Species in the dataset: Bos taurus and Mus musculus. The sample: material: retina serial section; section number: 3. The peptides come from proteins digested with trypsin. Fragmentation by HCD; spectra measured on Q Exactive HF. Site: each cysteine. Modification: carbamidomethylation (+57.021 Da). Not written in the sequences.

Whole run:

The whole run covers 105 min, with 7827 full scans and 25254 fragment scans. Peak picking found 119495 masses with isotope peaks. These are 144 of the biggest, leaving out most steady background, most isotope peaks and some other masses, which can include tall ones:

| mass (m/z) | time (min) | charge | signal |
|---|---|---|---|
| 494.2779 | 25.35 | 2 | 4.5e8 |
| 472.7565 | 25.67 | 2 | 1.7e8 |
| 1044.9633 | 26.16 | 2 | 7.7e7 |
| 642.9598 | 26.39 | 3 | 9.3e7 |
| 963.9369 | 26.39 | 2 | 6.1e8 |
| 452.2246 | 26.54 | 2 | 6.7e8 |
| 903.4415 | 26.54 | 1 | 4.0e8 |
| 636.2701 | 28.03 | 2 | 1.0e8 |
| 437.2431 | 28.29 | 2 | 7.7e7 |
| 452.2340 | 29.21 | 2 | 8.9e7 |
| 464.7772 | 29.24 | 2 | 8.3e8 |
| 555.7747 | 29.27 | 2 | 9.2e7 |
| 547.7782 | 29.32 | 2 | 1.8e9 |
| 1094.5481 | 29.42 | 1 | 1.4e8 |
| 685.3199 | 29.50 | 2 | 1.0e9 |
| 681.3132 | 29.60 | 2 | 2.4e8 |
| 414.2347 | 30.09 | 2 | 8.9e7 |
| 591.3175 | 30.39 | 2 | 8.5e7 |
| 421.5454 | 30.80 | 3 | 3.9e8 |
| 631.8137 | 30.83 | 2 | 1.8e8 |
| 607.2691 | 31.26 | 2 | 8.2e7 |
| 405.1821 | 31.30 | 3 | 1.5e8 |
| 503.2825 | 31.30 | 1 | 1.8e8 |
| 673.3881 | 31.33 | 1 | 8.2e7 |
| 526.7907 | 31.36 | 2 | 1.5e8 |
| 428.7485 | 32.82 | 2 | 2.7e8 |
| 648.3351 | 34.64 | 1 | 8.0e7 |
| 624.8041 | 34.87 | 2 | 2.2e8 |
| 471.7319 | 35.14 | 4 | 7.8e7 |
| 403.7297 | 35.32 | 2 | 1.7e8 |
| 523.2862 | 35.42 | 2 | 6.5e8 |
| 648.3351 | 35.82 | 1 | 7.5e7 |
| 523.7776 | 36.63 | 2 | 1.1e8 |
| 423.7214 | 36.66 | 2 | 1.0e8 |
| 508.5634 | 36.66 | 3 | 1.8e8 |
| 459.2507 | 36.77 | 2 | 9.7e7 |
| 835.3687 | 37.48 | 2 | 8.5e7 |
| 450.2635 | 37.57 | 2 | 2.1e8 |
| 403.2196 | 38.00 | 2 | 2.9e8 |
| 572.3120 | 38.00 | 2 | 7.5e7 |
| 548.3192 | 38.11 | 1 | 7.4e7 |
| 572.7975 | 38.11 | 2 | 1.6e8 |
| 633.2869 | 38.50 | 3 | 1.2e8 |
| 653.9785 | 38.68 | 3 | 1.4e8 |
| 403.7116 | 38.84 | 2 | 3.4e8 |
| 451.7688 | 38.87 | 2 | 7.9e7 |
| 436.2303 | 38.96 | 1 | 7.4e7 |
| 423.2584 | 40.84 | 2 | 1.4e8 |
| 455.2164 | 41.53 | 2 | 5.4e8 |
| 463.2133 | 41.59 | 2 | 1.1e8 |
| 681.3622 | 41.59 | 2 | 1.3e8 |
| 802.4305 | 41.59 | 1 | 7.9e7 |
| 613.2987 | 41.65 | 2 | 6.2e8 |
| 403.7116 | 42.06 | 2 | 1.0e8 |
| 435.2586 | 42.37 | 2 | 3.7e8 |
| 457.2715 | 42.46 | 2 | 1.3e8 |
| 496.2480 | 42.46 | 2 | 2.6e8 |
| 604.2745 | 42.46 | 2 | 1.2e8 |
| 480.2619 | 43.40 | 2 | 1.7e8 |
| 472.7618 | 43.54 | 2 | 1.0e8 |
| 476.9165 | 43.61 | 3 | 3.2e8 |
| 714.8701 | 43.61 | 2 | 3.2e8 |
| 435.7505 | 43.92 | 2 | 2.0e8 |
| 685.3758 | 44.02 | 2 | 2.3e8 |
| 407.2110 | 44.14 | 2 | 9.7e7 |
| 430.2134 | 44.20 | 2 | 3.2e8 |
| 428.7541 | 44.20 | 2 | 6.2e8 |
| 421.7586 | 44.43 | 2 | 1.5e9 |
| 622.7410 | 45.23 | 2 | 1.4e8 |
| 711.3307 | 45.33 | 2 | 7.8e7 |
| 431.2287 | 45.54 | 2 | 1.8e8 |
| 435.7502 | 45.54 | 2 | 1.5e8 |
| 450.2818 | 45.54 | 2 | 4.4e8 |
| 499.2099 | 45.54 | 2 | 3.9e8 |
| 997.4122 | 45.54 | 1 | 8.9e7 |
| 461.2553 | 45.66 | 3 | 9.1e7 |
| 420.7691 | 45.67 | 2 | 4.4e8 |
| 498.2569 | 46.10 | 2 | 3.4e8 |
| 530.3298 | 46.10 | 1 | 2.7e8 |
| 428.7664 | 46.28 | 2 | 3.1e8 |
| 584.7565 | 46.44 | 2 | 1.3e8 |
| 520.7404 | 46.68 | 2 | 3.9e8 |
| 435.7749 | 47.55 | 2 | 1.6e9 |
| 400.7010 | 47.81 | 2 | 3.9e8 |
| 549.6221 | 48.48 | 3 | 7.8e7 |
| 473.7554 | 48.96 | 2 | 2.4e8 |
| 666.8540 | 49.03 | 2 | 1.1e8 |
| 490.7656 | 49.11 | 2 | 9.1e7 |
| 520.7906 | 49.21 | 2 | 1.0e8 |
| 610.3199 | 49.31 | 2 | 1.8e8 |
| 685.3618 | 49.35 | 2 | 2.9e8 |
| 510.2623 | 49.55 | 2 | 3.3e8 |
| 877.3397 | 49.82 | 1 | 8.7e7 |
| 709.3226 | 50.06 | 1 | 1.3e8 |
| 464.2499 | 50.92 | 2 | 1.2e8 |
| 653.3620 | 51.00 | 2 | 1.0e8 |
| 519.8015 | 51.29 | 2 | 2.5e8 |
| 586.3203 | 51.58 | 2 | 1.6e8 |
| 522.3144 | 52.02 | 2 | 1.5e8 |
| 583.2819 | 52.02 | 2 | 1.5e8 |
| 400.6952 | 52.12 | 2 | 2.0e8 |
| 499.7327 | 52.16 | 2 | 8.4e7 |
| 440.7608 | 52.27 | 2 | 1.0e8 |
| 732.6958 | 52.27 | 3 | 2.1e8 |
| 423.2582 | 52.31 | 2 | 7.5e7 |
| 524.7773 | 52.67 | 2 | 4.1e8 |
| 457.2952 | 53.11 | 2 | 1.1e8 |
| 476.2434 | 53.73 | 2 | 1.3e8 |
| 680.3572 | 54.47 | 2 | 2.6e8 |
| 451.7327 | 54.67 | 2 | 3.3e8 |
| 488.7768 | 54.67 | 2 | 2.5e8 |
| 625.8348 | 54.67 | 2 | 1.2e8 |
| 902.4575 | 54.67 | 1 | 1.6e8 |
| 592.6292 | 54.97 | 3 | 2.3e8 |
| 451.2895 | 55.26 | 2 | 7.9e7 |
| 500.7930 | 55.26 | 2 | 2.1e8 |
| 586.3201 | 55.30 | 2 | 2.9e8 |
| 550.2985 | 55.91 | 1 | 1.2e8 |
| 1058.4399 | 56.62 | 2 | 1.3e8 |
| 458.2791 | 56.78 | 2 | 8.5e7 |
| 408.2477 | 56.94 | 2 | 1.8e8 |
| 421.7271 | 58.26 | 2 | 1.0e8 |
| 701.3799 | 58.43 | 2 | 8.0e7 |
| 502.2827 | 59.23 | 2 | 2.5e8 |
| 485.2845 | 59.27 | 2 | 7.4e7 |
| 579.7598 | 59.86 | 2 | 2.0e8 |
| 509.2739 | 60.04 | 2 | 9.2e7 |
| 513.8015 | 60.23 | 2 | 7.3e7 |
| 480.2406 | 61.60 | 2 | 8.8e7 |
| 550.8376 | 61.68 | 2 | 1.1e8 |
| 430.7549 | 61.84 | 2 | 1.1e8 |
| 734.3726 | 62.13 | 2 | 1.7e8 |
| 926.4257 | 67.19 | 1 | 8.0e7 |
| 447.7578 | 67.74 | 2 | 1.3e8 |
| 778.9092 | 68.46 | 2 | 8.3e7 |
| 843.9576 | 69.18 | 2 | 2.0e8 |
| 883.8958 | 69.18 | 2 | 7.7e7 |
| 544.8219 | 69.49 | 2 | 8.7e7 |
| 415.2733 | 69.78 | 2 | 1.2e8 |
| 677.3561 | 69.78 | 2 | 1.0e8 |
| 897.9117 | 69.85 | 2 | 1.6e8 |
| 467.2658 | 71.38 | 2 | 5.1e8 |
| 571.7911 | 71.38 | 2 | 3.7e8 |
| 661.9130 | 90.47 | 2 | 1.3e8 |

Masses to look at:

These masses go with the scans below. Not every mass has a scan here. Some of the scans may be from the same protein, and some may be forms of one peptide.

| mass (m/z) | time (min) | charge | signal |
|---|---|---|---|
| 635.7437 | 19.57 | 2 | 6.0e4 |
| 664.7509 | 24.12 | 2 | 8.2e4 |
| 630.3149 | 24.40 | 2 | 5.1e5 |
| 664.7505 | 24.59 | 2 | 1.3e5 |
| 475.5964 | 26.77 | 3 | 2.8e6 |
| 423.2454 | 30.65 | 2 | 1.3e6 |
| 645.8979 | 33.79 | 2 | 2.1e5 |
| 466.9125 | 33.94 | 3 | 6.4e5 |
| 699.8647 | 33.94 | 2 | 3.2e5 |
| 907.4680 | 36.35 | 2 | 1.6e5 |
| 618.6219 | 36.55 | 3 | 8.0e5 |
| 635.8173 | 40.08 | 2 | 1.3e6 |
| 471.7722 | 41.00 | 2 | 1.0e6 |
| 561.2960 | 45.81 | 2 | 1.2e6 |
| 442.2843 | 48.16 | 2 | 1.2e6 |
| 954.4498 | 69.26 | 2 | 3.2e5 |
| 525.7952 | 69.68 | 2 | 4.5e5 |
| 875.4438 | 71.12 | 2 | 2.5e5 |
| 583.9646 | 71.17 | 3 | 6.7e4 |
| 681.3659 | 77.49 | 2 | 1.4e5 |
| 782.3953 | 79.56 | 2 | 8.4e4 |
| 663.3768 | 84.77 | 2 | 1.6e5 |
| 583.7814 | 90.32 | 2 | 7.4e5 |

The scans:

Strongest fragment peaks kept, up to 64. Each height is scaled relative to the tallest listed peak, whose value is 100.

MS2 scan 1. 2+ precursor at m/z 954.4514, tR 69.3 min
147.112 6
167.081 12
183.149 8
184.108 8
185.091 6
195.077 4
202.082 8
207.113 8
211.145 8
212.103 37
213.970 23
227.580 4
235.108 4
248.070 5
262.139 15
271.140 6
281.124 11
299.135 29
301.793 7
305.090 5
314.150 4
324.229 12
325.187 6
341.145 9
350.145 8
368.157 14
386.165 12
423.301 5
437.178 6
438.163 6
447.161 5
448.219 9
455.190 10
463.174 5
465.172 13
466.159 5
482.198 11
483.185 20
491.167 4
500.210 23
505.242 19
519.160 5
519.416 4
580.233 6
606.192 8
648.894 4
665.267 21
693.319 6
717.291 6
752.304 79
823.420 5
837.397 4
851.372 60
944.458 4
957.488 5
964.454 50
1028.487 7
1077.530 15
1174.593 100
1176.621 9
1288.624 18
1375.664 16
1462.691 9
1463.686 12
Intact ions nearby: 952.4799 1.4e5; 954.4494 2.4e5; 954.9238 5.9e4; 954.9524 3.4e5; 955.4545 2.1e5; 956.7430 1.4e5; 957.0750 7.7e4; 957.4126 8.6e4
Annotation: 147.112: y1, 167.081: int(SP-18), 183.149: int(PI-28), 184.108: int(PN-28), 185.091: int(SP), 202.082: int(NS), 207.113: a2, 211.145: int(PI), 212.103: int(PN), 235.108: b2, 248.070: int(SC), 262.139: y2, 281.124: int(SPN-18), 299.135: int(SPN), 305.090: int(SCG), 314.150: b3-18, 324.229: int(PII), 325.187: int(NPI), 386.165: int(SPNS), 448.219: y3, 491.167: int(SCGW), 500.210: int(PNSSN), 505.242: y4, 665.267: y5, 717.291: b7-17, 752.304: y6, 837.397: y15^2, 851.372: y7, 944.458: b9, 964.454: y8, 1077.530: y9, 1174.593: y10, 1288.624: y11, 1375.664: y12, 1462.691: y13, 1463.686: y13+i
ID: FSPNSSNPIIVSCGWDK
ID confidence: 0.99
Source protein: Small ribosomal subunit protein RACK1 (Rack1, P68040)

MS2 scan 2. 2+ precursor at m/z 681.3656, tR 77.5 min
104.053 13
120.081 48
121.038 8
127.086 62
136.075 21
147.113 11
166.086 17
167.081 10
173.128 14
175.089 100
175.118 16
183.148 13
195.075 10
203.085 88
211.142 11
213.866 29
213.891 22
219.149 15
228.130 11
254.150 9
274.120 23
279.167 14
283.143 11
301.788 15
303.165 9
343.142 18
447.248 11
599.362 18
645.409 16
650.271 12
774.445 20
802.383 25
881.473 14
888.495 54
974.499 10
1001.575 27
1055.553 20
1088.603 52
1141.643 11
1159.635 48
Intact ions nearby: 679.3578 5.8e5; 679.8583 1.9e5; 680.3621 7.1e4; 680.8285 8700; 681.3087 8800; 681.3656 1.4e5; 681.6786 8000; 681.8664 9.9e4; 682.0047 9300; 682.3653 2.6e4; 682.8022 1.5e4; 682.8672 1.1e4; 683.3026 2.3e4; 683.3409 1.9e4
Annotation: 104.053: imm M, 120.081: imm F, 166.086: y1, 175.089: a2, 183.148: int(PI-28), 203.085: b2, 211.142: int(PI), 274.120: b3, 279.167: y2, 343.142: b4-18, 645.409: y5, 774.445: y6, 888.495: y7, 1001.575: y8, 1088.603: y9, 1141.643: y10-18, 1159.635: y10
ID: AMASINERPIIF
ID confidence: 0.99
Source protein: NAD-dependent malic enzyme, mitochondrial (Me2, Q99KE1)

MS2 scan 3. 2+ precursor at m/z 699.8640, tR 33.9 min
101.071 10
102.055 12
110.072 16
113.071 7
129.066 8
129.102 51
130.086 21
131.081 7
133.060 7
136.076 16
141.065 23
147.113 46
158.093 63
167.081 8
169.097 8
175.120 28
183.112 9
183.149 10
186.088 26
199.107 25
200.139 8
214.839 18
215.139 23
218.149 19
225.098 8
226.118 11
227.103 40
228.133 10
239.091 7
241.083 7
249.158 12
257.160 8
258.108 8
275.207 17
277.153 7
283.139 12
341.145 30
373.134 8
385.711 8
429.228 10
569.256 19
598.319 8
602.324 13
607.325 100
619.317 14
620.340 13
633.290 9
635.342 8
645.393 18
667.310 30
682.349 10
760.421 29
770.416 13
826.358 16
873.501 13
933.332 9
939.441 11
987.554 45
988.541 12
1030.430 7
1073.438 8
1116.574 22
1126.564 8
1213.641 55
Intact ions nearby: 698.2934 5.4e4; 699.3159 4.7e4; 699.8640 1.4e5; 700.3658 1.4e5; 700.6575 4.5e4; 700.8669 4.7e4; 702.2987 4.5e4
Annotation: 101.071: imm Q, 102.055: imm E, 129.102: y1-18, 130.086: y1-17, 147.113: y1, 158.093: a2, 169.097: int(AP), 186.088: b2, 199.107: int(PE-28), 200.139: int(NL-28), 227.103: int(PE), 228.133: int(NL), 258.108: int(EQ), 275.207: y2, 283.139: b3, 341.145: int(PEN), 373.134: int(DEQ), 569.256: int(PENLD), 598.319: y10-18^2, 607.325: y10^2, 645.393: y5, 760.421: y6, 873.501: y7, 987.554: y8, 1213.641: y10
ID: NAPENLDEQIKK
ID confidence: 0.99
Source protein: Complex I assembly factor ACAD9, mitochondrial (Acad9, Q8JZN5)

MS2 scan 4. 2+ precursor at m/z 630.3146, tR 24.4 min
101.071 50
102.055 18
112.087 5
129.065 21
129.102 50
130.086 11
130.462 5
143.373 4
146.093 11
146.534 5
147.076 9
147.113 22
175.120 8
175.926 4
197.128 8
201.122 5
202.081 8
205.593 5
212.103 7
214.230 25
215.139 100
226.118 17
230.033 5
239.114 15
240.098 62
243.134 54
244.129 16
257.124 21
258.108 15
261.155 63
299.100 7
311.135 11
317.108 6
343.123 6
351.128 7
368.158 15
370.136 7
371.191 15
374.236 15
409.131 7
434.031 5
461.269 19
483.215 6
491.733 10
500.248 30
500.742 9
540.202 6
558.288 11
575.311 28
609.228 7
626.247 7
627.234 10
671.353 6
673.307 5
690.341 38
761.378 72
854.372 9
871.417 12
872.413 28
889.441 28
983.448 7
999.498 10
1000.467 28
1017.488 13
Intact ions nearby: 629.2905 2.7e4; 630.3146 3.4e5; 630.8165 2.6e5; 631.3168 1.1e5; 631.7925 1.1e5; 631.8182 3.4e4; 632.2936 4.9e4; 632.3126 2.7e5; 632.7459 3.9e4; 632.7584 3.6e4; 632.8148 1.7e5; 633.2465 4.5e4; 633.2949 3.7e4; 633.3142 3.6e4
Annotation: 101.071: imm Q, 102.055: imm E, 129.102: y1-18, 130.086: y1-17, 147.113: y1, 201.122: int(SL), 202.081: int(NS), 215.139: a2, 240.098: int(EQ-18), 243.134: b2, 244.129: y2-17, 257.124: int(QQ), 258.108: int(EQ), 261.155: y2, 299.100: int(DNS-18), 317.108: int(DNS), 371.191: b3, 374.236: y3, 461.269: y4, 500.248: y9-18^2, 500.742: y9-17^2, 558.288: y5-17, 575.311: y5, 673.307: y6-17, 690.341: y6, 761.378: y7, 871.417: y8-18, 872.413: y8-17, 889.441: y8, 1000.467: y9-17, 1017.488: y9
ID: LEQQADNSLNK
ID confidence: 0.99
Source protein: Centrosomal protein of 290 kDa (Cep290, Q6A078)

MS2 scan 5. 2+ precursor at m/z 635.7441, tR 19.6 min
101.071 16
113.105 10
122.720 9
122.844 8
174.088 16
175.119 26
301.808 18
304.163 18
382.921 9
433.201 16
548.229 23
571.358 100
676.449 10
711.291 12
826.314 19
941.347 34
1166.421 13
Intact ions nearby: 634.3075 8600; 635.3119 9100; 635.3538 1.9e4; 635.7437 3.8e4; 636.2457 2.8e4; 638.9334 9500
Annotation: 101.071: imm Q, 174.088: a2, 175.119: y1, 304.163: y2, 433.201: y3, 548.229: y4, 711.291: y5, 826.314: y6, 941.347: y7
ID: NSQDDYDEER
ID confidence: 0.99
Source protein: Signal recognition particle subunit SRP72 (Srp72, F8VQC1)

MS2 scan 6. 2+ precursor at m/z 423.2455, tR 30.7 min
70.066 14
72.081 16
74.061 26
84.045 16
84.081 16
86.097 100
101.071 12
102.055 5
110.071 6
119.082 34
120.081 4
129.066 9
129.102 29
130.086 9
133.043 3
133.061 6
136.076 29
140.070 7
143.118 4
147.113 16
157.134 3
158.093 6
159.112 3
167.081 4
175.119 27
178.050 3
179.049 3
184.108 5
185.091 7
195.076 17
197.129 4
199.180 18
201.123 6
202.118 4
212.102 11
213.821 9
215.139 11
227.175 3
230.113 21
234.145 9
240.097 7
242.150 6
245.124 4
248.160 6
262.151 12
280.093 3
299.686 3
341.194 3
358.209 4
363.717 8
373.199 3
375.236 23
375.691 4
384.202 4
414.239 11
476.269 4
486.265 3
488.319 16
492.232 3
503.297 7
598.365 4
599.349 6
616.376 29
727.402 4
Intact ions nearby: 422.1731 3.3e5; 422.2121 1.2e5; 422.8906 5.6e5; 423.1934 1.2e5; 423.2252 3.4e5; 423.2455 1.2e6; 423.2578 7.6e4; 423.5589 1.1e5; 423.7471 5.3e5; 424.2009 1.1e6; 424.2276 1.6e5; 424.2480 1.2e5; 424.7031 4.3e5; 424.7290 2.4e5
Annotation: 74.061: imm T, 84.045: imm Q-17, 86.097: imm L/I, 101.071: a1, 158.093: y1-17, 175.119: y1, 202.118: a2, 212.102: b2-18, 230.113: b2, 299.686: y5-18^2, 358.209: y3-17, 375.236: y3, 414.239: p-18^2, 486.265: y4-17, 503.297: y4, 598.365: y5-18, 599.349: y5-17, 616.376: y5
ID: QTIQSLR
ID confidence: 0.95
Source protein: Centrosomal protein of 290 kDa (Cep290, Q6A078) (or a close relative)

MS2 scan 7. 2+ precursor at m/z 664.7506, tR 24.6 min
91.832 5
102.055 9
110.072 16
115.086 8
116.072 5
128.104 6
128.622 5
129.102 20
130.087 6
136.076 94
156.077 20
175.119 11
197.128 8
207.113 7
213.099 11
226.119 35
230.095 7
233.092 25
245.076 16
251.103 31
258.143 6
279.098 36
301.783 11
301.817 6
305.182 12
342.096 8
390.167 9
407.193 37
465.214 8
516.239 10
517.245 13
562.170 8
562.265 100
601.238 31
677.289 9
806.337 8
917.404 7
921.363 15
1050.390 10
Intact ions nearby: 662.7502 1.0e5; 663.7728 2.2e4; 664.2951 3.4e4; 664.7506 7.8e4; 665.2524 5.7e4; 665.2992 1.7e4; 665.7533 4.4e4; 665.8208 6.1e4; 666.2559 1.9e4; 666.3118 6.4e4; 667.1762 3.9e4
Annotation: 102.055: imm E, 129.102: y1-18, 130.087: y1-17, 136.076: imm Y, 245.076: int(DE), 251.103: a2, 279.098: b2, 305.182: y3, 465.214: y4, 562.265: y5, 677.289: y6, 806.337: y7, 921.363: y8
ID: YDEDEDPCSAK
ID confidence: 0.99
Source protein: Lebercilin (Lca5, Q80ST9)

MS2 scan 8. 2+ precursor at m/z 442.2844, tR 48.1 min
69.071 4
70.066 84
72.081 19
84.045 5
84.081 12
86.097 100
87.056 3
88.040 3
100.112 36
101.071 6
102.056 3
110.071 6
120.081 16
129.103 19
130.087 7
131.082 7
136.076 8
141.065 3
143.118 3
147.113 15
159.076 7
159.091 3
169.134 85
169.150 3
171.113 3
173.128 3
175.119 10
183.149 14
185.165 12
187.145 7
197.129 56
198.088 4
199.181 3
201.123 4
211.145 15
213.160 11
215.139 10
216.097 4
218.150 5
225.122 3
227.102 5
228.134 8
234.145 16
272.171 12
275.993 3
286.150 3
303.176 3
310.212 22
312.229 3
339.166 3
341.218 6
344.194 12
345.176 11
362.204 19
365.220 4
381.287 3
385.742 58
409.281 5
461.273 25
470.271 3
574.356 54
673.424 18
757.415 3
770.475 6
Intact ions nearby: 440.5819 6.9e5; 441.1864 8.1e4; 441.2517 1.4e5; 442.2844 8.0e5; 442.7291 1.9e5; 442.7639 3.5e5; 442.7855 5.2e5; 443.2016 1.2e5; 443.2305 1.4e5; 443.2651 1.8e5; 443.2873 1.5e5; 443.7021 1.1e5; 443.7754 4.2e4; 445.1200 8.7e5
Annotation: 70.066: imm P, 72.081: imm V, 84.045: imm Q-17, 84.081: imm K-17, 86.097: imm L/I, 101.071: imm Q, 129.103: y1-18, 130.087: y1-17, 147.113: y1, 169.134: int(PV-28), 183.149: a2, 185.165: int(VL-28), 197.129: int(PV), 198.088: int(QS-18), 211.145: b2, 213.160: int(VL), 216.097: int(QS), 228.134: int(VQ), 234.145: y2, 310.212: b3, 312.229: int(VLV), 341.218: int(LVQ), 344.194: y3-18, 345.176: y3-17, 362.204: y3, 385.742: y7^2, 409.281: int(PVLV), 461.273: y4, 574.356: y5, 673.424: y6, 770.475: y7
ID: IPVLVQSK
ID confidence: 0.99
Source protein: GTP-binding protein 1 (Gtpbp1, O08582)

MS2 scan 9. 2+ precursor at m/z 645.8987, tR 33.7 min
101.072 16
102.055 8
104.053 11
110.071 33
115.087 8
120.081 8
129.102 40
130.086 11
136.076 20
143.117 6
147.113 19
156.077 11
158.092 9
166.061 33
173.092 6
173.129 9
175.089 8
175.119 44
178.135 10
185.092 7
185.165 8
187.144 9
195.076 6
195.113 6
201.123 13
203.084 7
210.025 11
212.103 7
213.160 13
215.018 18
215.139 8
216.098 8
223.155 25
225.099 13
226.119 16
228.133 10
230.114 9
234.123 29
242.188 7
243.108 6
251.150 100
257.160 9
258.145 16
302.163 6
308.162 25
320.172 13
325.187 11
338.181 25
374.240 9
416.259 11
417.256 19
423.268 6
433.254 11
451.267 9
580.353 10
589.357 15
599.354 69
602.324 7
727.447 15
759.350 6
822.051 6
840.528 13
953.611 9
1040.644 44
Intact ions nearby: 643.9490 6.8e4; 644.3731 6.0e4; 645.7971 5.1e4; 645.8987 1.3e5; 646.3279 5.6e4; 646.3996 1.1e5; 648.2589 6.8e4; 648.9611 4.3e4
Annotation: 101.072: imm Q, 110.071: imm H, 129.102: y1-18, 130.086: y1-17, 147.113: y1, 173.129: int(SI-28), 201.123: int(SI), 223.155: a2, 225.099: int(HS), 226.119: int(PQ), 228.133: int(QV), 242.188: int(LK), 251.150: b2, 257.160: y2-18, 258.145: y2-17, 320.172: b3-18, 325.187: int(PQV), 338.181: b3, 374.240: y3, 423.268: a4, 433.254: b4-18, 451.267: b4, 580.353: y10-18^2, 589.357: y10^2, 599.354: y5, 727.447: y6, 840.528: y7, 953.611: y8, 1040.644: y9
ID: LHSILKPQVQK
ID confidence: 0.99
Source protein: Synaptojanin-1 (Synj1, Q8CHC4)

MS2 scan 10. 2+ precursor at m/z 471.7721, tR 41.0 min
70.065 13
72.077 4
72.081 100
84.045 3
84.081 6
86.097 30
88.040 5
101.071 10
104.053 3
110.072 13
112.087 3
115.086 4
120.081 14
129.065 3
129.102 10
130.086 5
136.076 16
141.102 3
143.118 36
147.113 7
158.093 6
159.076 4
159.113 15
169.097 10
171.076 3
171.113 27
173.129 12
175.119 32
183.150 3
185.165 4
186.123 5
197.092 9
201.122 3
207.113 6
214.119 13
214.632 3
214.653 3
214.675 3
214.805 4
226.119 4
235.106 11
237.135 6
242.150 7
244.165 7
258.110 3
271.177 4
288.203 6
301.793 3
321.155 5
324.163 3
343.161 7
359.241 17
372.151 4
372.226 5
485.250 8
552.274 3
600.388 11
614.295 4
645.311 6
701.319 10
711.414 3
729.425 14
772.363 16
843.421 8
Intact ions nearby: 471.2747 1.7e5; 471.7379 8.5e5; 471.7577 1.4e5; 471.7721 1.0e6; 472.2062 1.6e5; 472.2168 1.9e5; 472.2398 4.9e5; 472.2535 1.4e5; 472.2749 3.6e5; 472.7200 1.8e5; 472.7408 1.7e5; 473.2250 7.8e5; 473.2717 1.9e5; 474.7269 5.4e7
Annotation: 72.081: imm V, 84.045: imm E-18, 86.097: imm L/I, 101.071: imm Q, 112.087: imm R-17, 158.093: y1-17, 175.119: y1, 186.123: a2, 197.092: b2-17, 214.119: b2, 242.150: int(QL), 258.110: int(EQ), 271.177: y2-17, 288.203: y2, 343.161: b3, 359.241: y3, 372.151: int(NEQ), 600.388: y5, 711.414: y6-18, 729.425: y6
ID: VNEQLALR
ID confidence: 0.95
Source protein: Centrosomal protein of 290 kDa (Cep290, Q6A078)

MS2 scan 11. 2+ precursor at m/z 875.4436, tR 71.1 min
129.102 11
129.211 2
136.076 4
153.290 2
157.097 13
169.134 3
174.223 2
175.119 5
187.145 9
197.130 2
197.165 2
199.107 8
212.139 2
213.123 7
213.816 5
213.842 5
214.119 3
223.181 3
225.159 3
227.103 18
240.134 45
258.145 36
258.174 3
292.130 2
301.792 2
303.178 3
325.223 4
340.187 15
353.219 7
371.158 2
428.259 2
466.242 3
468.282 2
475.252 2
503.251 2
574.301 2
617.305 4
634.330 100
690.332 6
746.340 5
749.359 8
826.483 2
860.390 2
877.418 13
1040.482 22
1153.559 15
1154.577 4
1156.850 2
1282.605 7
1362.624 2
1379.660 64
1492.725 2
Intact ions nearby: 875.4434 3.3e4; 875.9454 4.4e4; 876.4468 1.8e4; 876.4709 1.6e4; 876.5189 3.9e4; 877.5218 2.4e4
Annotation: 129.102: a2, 136.076: imm Y, 157.097: b2, 175.119: y1, 199.107: int(PE-28), 227.103: int(PE), 240.134: b3-18, 258.145: b3, 292.130: int(YQ), 303.178: y2, 340.187: int(LPE), 353.219: b4-18, 466.242: y3, 468.282: b5, 503.251: int(PELY), 617.305: y5-17, 634.330: y5, 690.332: y11^2, 746.340: int(PELYQD), 749.359: y6, 860.390: y7-17, 877.418: y7, 1040.482: y8, 1153.559: y9, 1282.605: y10, 1362.624: y11-17, 1379.660: y11
ID: GVTLPELYQDPAYQR
ID confidence: 0.99
Source protein: Carnitine O-palmitoyltransferase 2, mitochondrial (Cpt2, P52825)

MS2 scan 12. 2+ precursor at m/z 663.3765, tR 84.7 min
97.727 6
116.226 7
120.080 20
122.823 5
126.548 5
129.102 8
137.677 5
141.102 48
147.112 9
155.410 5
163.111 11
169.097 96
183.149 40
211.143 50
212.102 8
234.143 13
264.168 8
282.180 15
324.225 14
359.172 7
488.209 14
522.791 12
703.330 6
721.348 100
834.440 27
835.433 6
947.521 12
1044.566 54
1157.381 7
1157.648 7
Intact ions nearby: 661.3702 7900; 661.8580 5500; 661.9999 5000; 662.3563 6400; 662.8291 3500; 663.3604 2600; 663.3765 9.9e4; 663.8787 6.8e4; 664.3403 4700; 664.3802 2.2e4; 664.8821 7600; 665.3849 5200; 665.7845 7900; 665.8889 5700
Annotation: 120.080: imm F, 129.102: y1-18, 141.102: a2, 147.112: y1, 169.097: b2, 183.149: int(PL-28), 211.143: int(PL), 212.102: int(PN), 234.143: y2, 264.168: b3-18, 282.180: b3, 324.225: int(LPL), 359.172: int(PNF), 488.209: int(PNFE), 522.791: y9^2, 703.330: y6-18, 721.348: y6, 834.440: y7, 947.521: y8, 1044.566: y9, 1157.648: y10
ID: APLPLLPNFESK
ID confidence: 0.99
Source protein: Lebercilin (Lca5, Q80ST9)

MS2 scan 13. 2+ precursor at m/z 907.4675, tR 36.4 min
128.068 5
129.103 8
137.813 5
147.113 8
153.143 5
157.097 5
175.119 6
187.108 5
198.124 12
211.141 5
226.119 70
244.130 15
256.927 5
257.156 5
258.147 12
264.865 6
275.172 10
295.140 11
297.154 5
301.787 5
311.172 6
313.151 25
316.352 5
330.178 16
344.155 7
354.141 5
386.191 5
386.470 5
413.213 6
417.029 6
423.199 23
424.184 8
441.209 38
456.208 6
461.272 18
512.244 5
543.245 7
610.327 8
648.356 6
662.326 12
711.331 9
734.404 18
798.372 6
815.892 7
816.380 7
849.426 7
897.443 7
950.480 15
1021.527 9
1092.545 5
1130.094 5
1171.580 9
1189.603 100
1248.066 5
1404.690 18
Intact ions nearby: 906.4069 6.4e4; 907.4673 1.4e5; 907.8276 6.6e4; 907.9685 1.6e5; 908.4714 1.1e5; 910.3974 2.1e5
Annotation: 129.103: y1-18, 147.113: y1, 226.119: int(AAT-18), 244.130: int(AAT), 258.147: y2-17, 275.172: y2, 295.140: int(PQS-18), 297.154: int(APQ), 313.151: int(PQS), 344.155: int(QSQ), 441.209: int(PQSQ), 456.208: int(PAATD), 461.272: y4, 734.404: y7, 849.426: y8, 950.480: y9, 1021.527: y10, 1092.545: y11, 1171.580: y12-18, 1189.603: y12, 1404.690: y14
ID: IAPQSQPAATDSSVSVQK
ID confidence: 0.99
Source protein: Carnitine O-palmitoyltransferase 2, mitochondrial (Cpt2, P52825)

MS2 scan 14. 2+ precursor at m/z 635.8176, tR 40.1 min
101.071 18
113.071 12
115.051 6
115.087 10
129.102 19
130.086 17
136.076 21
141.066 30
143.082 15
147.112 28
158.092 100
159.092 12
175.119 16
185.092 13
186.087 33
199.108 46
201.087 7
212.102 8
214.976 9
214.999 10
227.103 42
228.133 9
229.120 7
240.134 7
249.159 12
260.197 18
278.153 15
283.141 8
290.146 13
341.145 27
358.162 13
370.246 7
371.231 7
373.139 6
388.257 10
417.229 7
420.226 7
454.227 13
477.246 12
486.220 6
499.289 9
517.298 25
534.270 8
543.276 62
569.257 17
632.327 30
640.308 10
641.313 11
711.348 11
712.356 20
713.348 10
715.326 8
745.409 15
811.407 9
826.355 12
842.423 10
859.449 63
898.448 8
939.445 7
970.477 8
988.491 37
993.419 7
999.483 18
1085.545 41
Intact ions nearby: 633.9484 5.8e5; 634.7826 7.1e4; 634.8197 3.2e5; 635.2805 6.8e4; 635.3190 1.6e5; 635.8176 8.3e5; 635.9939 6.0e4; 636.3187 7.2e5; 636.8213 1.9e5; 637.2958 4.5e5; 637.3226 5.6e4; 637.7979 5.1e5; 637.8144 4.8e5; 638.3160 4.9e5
Against scan 3, the neutral mass is about 128.09 Da lighter. The peaks in common include that scan's b2, b3 and y1. Shifted by that mass: that scan's y5 to 517.298 (y4 here), y6 to 632.327 (y5 here), y7 to 745.409 (y6 here), y8 to 859.449 (y7 here), y10 to 1085.545 (y9 here).
Annotation: 101.071: imm Q, 129.102: y1-18, 130.086: y1-17, 147.112: y1, 158.092: a2, 186.087: b2, 199.108: int(PE-28), 227.103: int(PE), 228.133: int(NL), 229.120: int(LD), 260.197: y2, 283.141: b3, 341.145: int(PEN), 358.162: int(LDE), 370.246: y3-18, 371.231: y3-17, 388.257: y3, 454.227: int(PENL), 486.220: int(LDEQ), 499.289: y4-18, 517.298: y4, 534.270: y9-18^2, 543.276: y9^2, 569.257: int(PENLD), 632.327: y5, 745.409: y6, 842.423: y7-17, 859.449: y7, 970.477: y8-18, 988.491: y8, 993.419: b9-18, 1085.545: y9
ID: NAPENLDEQIK
ID confidence: 0.99
Source protein: Complex I assembly factor ACAD9, mitochondrial (Acad9, Q8JZN5)

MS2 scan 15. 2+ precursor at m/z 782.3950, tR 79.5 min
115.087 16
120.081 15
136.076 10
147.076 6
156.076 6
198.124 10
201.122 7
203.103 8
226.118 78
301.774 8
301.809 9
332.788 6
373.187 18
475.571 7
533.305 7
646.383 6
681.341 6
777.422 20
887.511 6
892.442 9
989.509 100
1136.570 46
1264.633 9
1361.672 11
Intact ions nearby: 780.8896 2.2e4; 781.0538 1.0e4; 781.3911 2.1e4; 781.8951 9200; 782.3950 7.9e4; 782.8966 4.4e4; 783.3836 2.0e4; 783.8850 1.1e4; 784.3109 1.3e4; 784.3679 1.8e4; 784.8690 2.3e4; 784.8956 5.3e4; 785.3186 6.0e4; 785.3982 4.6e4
Annotation: 120.081: imm F, 198.124: int(PQ-28), 201.122: int(LS), 203.103: b2, 226.118: int(PQ), 373.187: int(PQF), 533.305: y5, 646.383: y6, 681.341: y12^2, 777.422: y7, 892.442: y8, 989.509: y9, 1136.570: y10, 1264.633: y11, 1361.672: y12
ID: TTPQFPDMILSASR
ID confidence: 0.99
Source protein: Small ribosomal subunit protein RACK1 (Rack1, P68040)

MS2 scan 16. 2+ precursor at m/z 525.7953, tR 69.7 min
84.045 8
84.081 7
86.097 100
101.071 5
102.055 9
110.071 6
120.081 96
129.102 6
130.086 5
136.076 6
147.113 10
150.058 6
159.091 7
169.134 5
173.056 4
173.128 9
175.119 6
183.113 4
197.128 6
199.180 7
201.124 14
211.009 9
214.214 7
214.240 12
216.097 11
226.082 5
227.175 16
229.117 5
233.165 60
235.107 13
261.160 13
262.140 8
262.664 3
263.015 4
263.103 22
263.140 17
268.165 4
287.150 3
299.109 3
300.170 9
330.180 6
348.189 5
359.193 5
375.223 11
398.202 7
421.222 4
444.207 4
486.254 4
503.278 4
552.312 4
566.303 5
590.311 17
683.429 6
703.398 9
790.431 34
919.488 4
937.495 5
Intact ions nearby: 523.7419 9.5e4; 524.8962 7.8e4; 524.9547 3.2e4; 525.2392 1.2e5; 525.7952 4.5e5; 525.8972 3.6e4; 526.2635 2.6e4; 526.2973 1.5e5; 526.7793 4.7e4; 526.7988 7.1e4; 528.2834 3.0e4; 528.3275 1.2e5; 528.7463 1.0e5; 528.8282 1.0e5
Annotation: 84.045: imm Q-17, 84.081: imm K-17, 86.097: imm L/I, 101.071: imm Q, 120.081: imm F, 129.102: y1-18, 130.086: y1-17, 147.113: y1, 173.128: int(SL-28), 183.113: int(SL-18), 201.124: int(SL), 216.097: int(SQ), 229.117: int(LD), 233.165: a2, 235.107: int(FS), 261.160: b2, 262.140: y2, 287.150: y5-17^2, 330.180: b3-18, 348.189: b3, 375.223: y3, 444.207: int(SQLD), 486.254: y4-17, 503.278: y4, 590.311: y5, 703.398: y6, 790.431: y7, 919.488: y8-18, 937.495: y8
ID: LFSLSQLDK
ID confidence: 0.99
Source protein: Complex I assembly factor ACAD9, mitochondrial (Acad9, Q8JZN5)

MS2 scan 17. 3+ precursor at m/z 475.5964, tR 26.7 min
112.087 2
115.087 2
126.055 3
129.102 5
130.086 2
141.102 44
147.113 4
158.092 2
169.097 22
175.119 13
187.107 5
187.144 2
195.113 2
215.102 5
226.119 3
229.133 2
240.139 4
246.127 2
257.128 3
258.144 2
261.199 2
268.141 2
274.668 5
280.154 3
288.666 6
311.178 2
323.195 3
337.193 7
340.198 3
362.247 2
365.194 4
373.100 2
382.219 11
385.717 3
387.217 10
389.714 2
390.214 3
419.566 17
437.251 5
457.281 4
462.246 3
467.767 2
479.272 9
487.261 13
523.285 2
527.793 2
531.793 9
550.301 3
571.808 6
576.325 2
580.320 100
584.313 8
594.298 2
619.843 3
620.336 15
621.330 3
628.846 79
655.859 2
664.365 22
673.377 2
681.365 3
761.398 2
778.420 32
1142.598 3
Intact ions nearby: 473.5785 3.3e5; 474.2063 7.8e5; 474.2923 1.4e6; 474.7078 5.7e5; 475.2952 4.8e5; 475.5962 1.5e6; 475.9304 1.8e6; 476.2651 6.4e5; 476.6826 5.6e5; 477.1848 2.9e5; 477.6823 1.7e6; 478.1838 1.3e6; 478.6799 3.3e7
Annotation: 112.087: imm R-17, 141.102: a2, 158.092: y1-17, 169.097: b2, 175.119: y1, 195.113: int(PP), 226.119: int(PQ), 382.219: int(PQR), 387.217: y11^3, 389.714: y8^2, 390.214: y4, 419.566: y12^3, 467.767: y9^2, 479.272: int(PPQR), 487.261: y5, 523.285: y10-17^2, 531.793: y10^2, 571.808: y11-17^2, 576.325: int(PPQRP), 580.320: y11^2, 584.313: y6, 619.843: y12-18^2, 620.336: y12-17^2, 628.846: y12^2, 664.365: y13^2, 673.377: int(PPQRPP), 681.365: y7, 761.398: y8-17, 778.420: y8, 1142.598: y11-17
ID: PAPPQRPPPPSGAR
ID confidence: 0.99
Source protein: Synaptojanin-1 (Synj1, Q8CHC4)

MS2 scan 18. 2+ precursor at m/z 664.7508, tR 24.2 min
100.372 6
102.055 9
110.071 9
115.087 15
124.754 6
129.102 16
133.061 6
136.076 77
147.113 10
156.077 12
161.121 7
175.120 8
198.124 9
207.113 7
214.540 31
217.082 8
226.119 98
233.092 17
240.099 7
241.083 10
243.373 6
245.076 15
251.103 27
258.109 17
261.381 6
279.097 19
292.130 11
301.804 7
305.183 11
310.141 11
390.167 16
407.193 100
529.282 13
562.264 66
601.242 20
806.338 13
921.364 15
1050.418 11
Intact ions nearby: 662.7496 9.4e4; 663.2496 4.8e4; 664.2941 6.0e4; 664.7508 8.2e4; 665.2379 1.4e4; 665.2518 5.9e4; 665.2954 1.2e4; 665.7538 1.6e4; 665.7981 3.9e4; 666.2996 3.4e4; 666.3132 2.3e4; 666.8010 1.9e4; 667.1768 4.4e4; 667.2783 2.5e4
Same precursor as scan 7 and at about the same time. The peaks in common include scan 7's b2, y3, y5, y7 and y8.
Annotation: 102.055: imm E, 129.102: y1-18, 136.076: imm Y, 147.113: y1, 251.103: a2, 279.097: b2, 305.183: y3, 562.264: y5, 806.338: y7, 921.364: y8, 1050.418: y9
ID: YDEDEDPCSAK
ID confidence: 0.99
Source protein: Lebercilin (Lca5, Q80ST9)

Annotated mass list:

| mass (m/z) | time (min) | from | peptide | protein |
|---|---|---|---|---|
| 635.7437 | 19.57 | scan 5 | NSQDDYDEER | Srp72 |
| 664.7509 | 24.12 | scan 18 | YDEDEDPCSAK | Lca5 |
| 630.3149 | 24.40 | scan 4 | LEQQADNSLNK | Cep290 |
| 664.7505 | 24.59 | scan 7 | YDEDEDPCSAK | Lca5 |
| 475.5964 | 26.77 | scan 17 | PAPPQRPPPPSGAR | Synj1 |
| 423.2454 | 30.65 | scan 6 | QTIQSLR | Cep290 (or a close relative) |
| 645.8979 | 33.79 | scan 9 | LHSILKPQVQK | Synj1 |
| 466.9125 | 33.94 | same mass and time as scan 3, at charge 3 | NAPENLDEQIKK | Acad9 |
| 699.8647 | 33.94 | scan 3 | NAPENLDEQIKK | Acad9 |
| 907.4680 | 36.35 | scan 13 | IAPQSQPAATDSSVSVQK | Cpt2 |
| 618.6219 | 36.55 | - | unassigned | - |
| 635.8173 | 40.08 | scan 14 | NAPENLDEQIK | Acad9 |
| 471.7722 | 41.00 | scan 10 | VNEQLALR | Cep290 |
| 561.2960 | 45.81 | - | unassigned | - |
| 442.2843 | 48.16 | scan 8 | IPVLVQSK | Gtpbp1 |
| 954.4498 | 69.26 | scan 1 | FSPNSSNPIIVSCGWDK | Rack1 |
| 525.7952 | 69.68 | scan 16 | LFSLSQLDK | Acad9 |
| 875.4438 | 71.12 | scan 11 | GVTLPELYQDPAYQR | Cpt2 |
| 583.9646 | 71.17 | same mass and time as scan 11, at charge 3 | GVTLPELYQDPAYQR | Cpt2 |
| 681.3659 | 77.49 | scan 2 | AMASINERPIIF | Me2 |
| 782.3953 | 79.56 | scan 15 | TTPQFPDMILSASR | Rack1 |
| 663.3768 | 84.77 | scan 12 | APLPLLPNFESK | Lca5 |
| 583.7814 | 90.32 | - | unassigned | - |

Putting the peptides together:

- Scans 1 and 15: 2 peptides of Small ribosomal subunit protein RACK1 (Rack1, P68040). These scans cover residues 23-36 and 156-172 of its 317 residues.
- Scans 3, 14 and 16: 3 peptides of Complex I assembly factor ACAD9, mitochondrial (Acad9, Q8JZN5). These scans cover residues 584-604 of its 625 residues.
- Scans 4, 6 and 10: 3 peptides of Centrosomal protein of 290 kDa (Cep290, Q6A078). These scans cover residues 144-151, 1259-1265 and 1582-1592 of its 2472 residues. 1 of the peptides could also come from a close relative.
- Scans 7, 12 and 18: 2 peptides of Lebercilin (Lca5, Q80ST9). These scans cover residues 393-403 and 486-497 of its 704 residues.
- Scans 9 and 17: 2 peptides of Synaptojanin-1 (Synj1, Q8CHC4). These scans cover residues 347-357 and 1117-1130 of its 1574 residues.
- Scans 11 and 13: 2 peptides of Carnitine O-palmitoyltransferase 2, mitochondrial (Cpt2, P52825). These scans cover residues 397-414 and 567-581 of its 658 residues.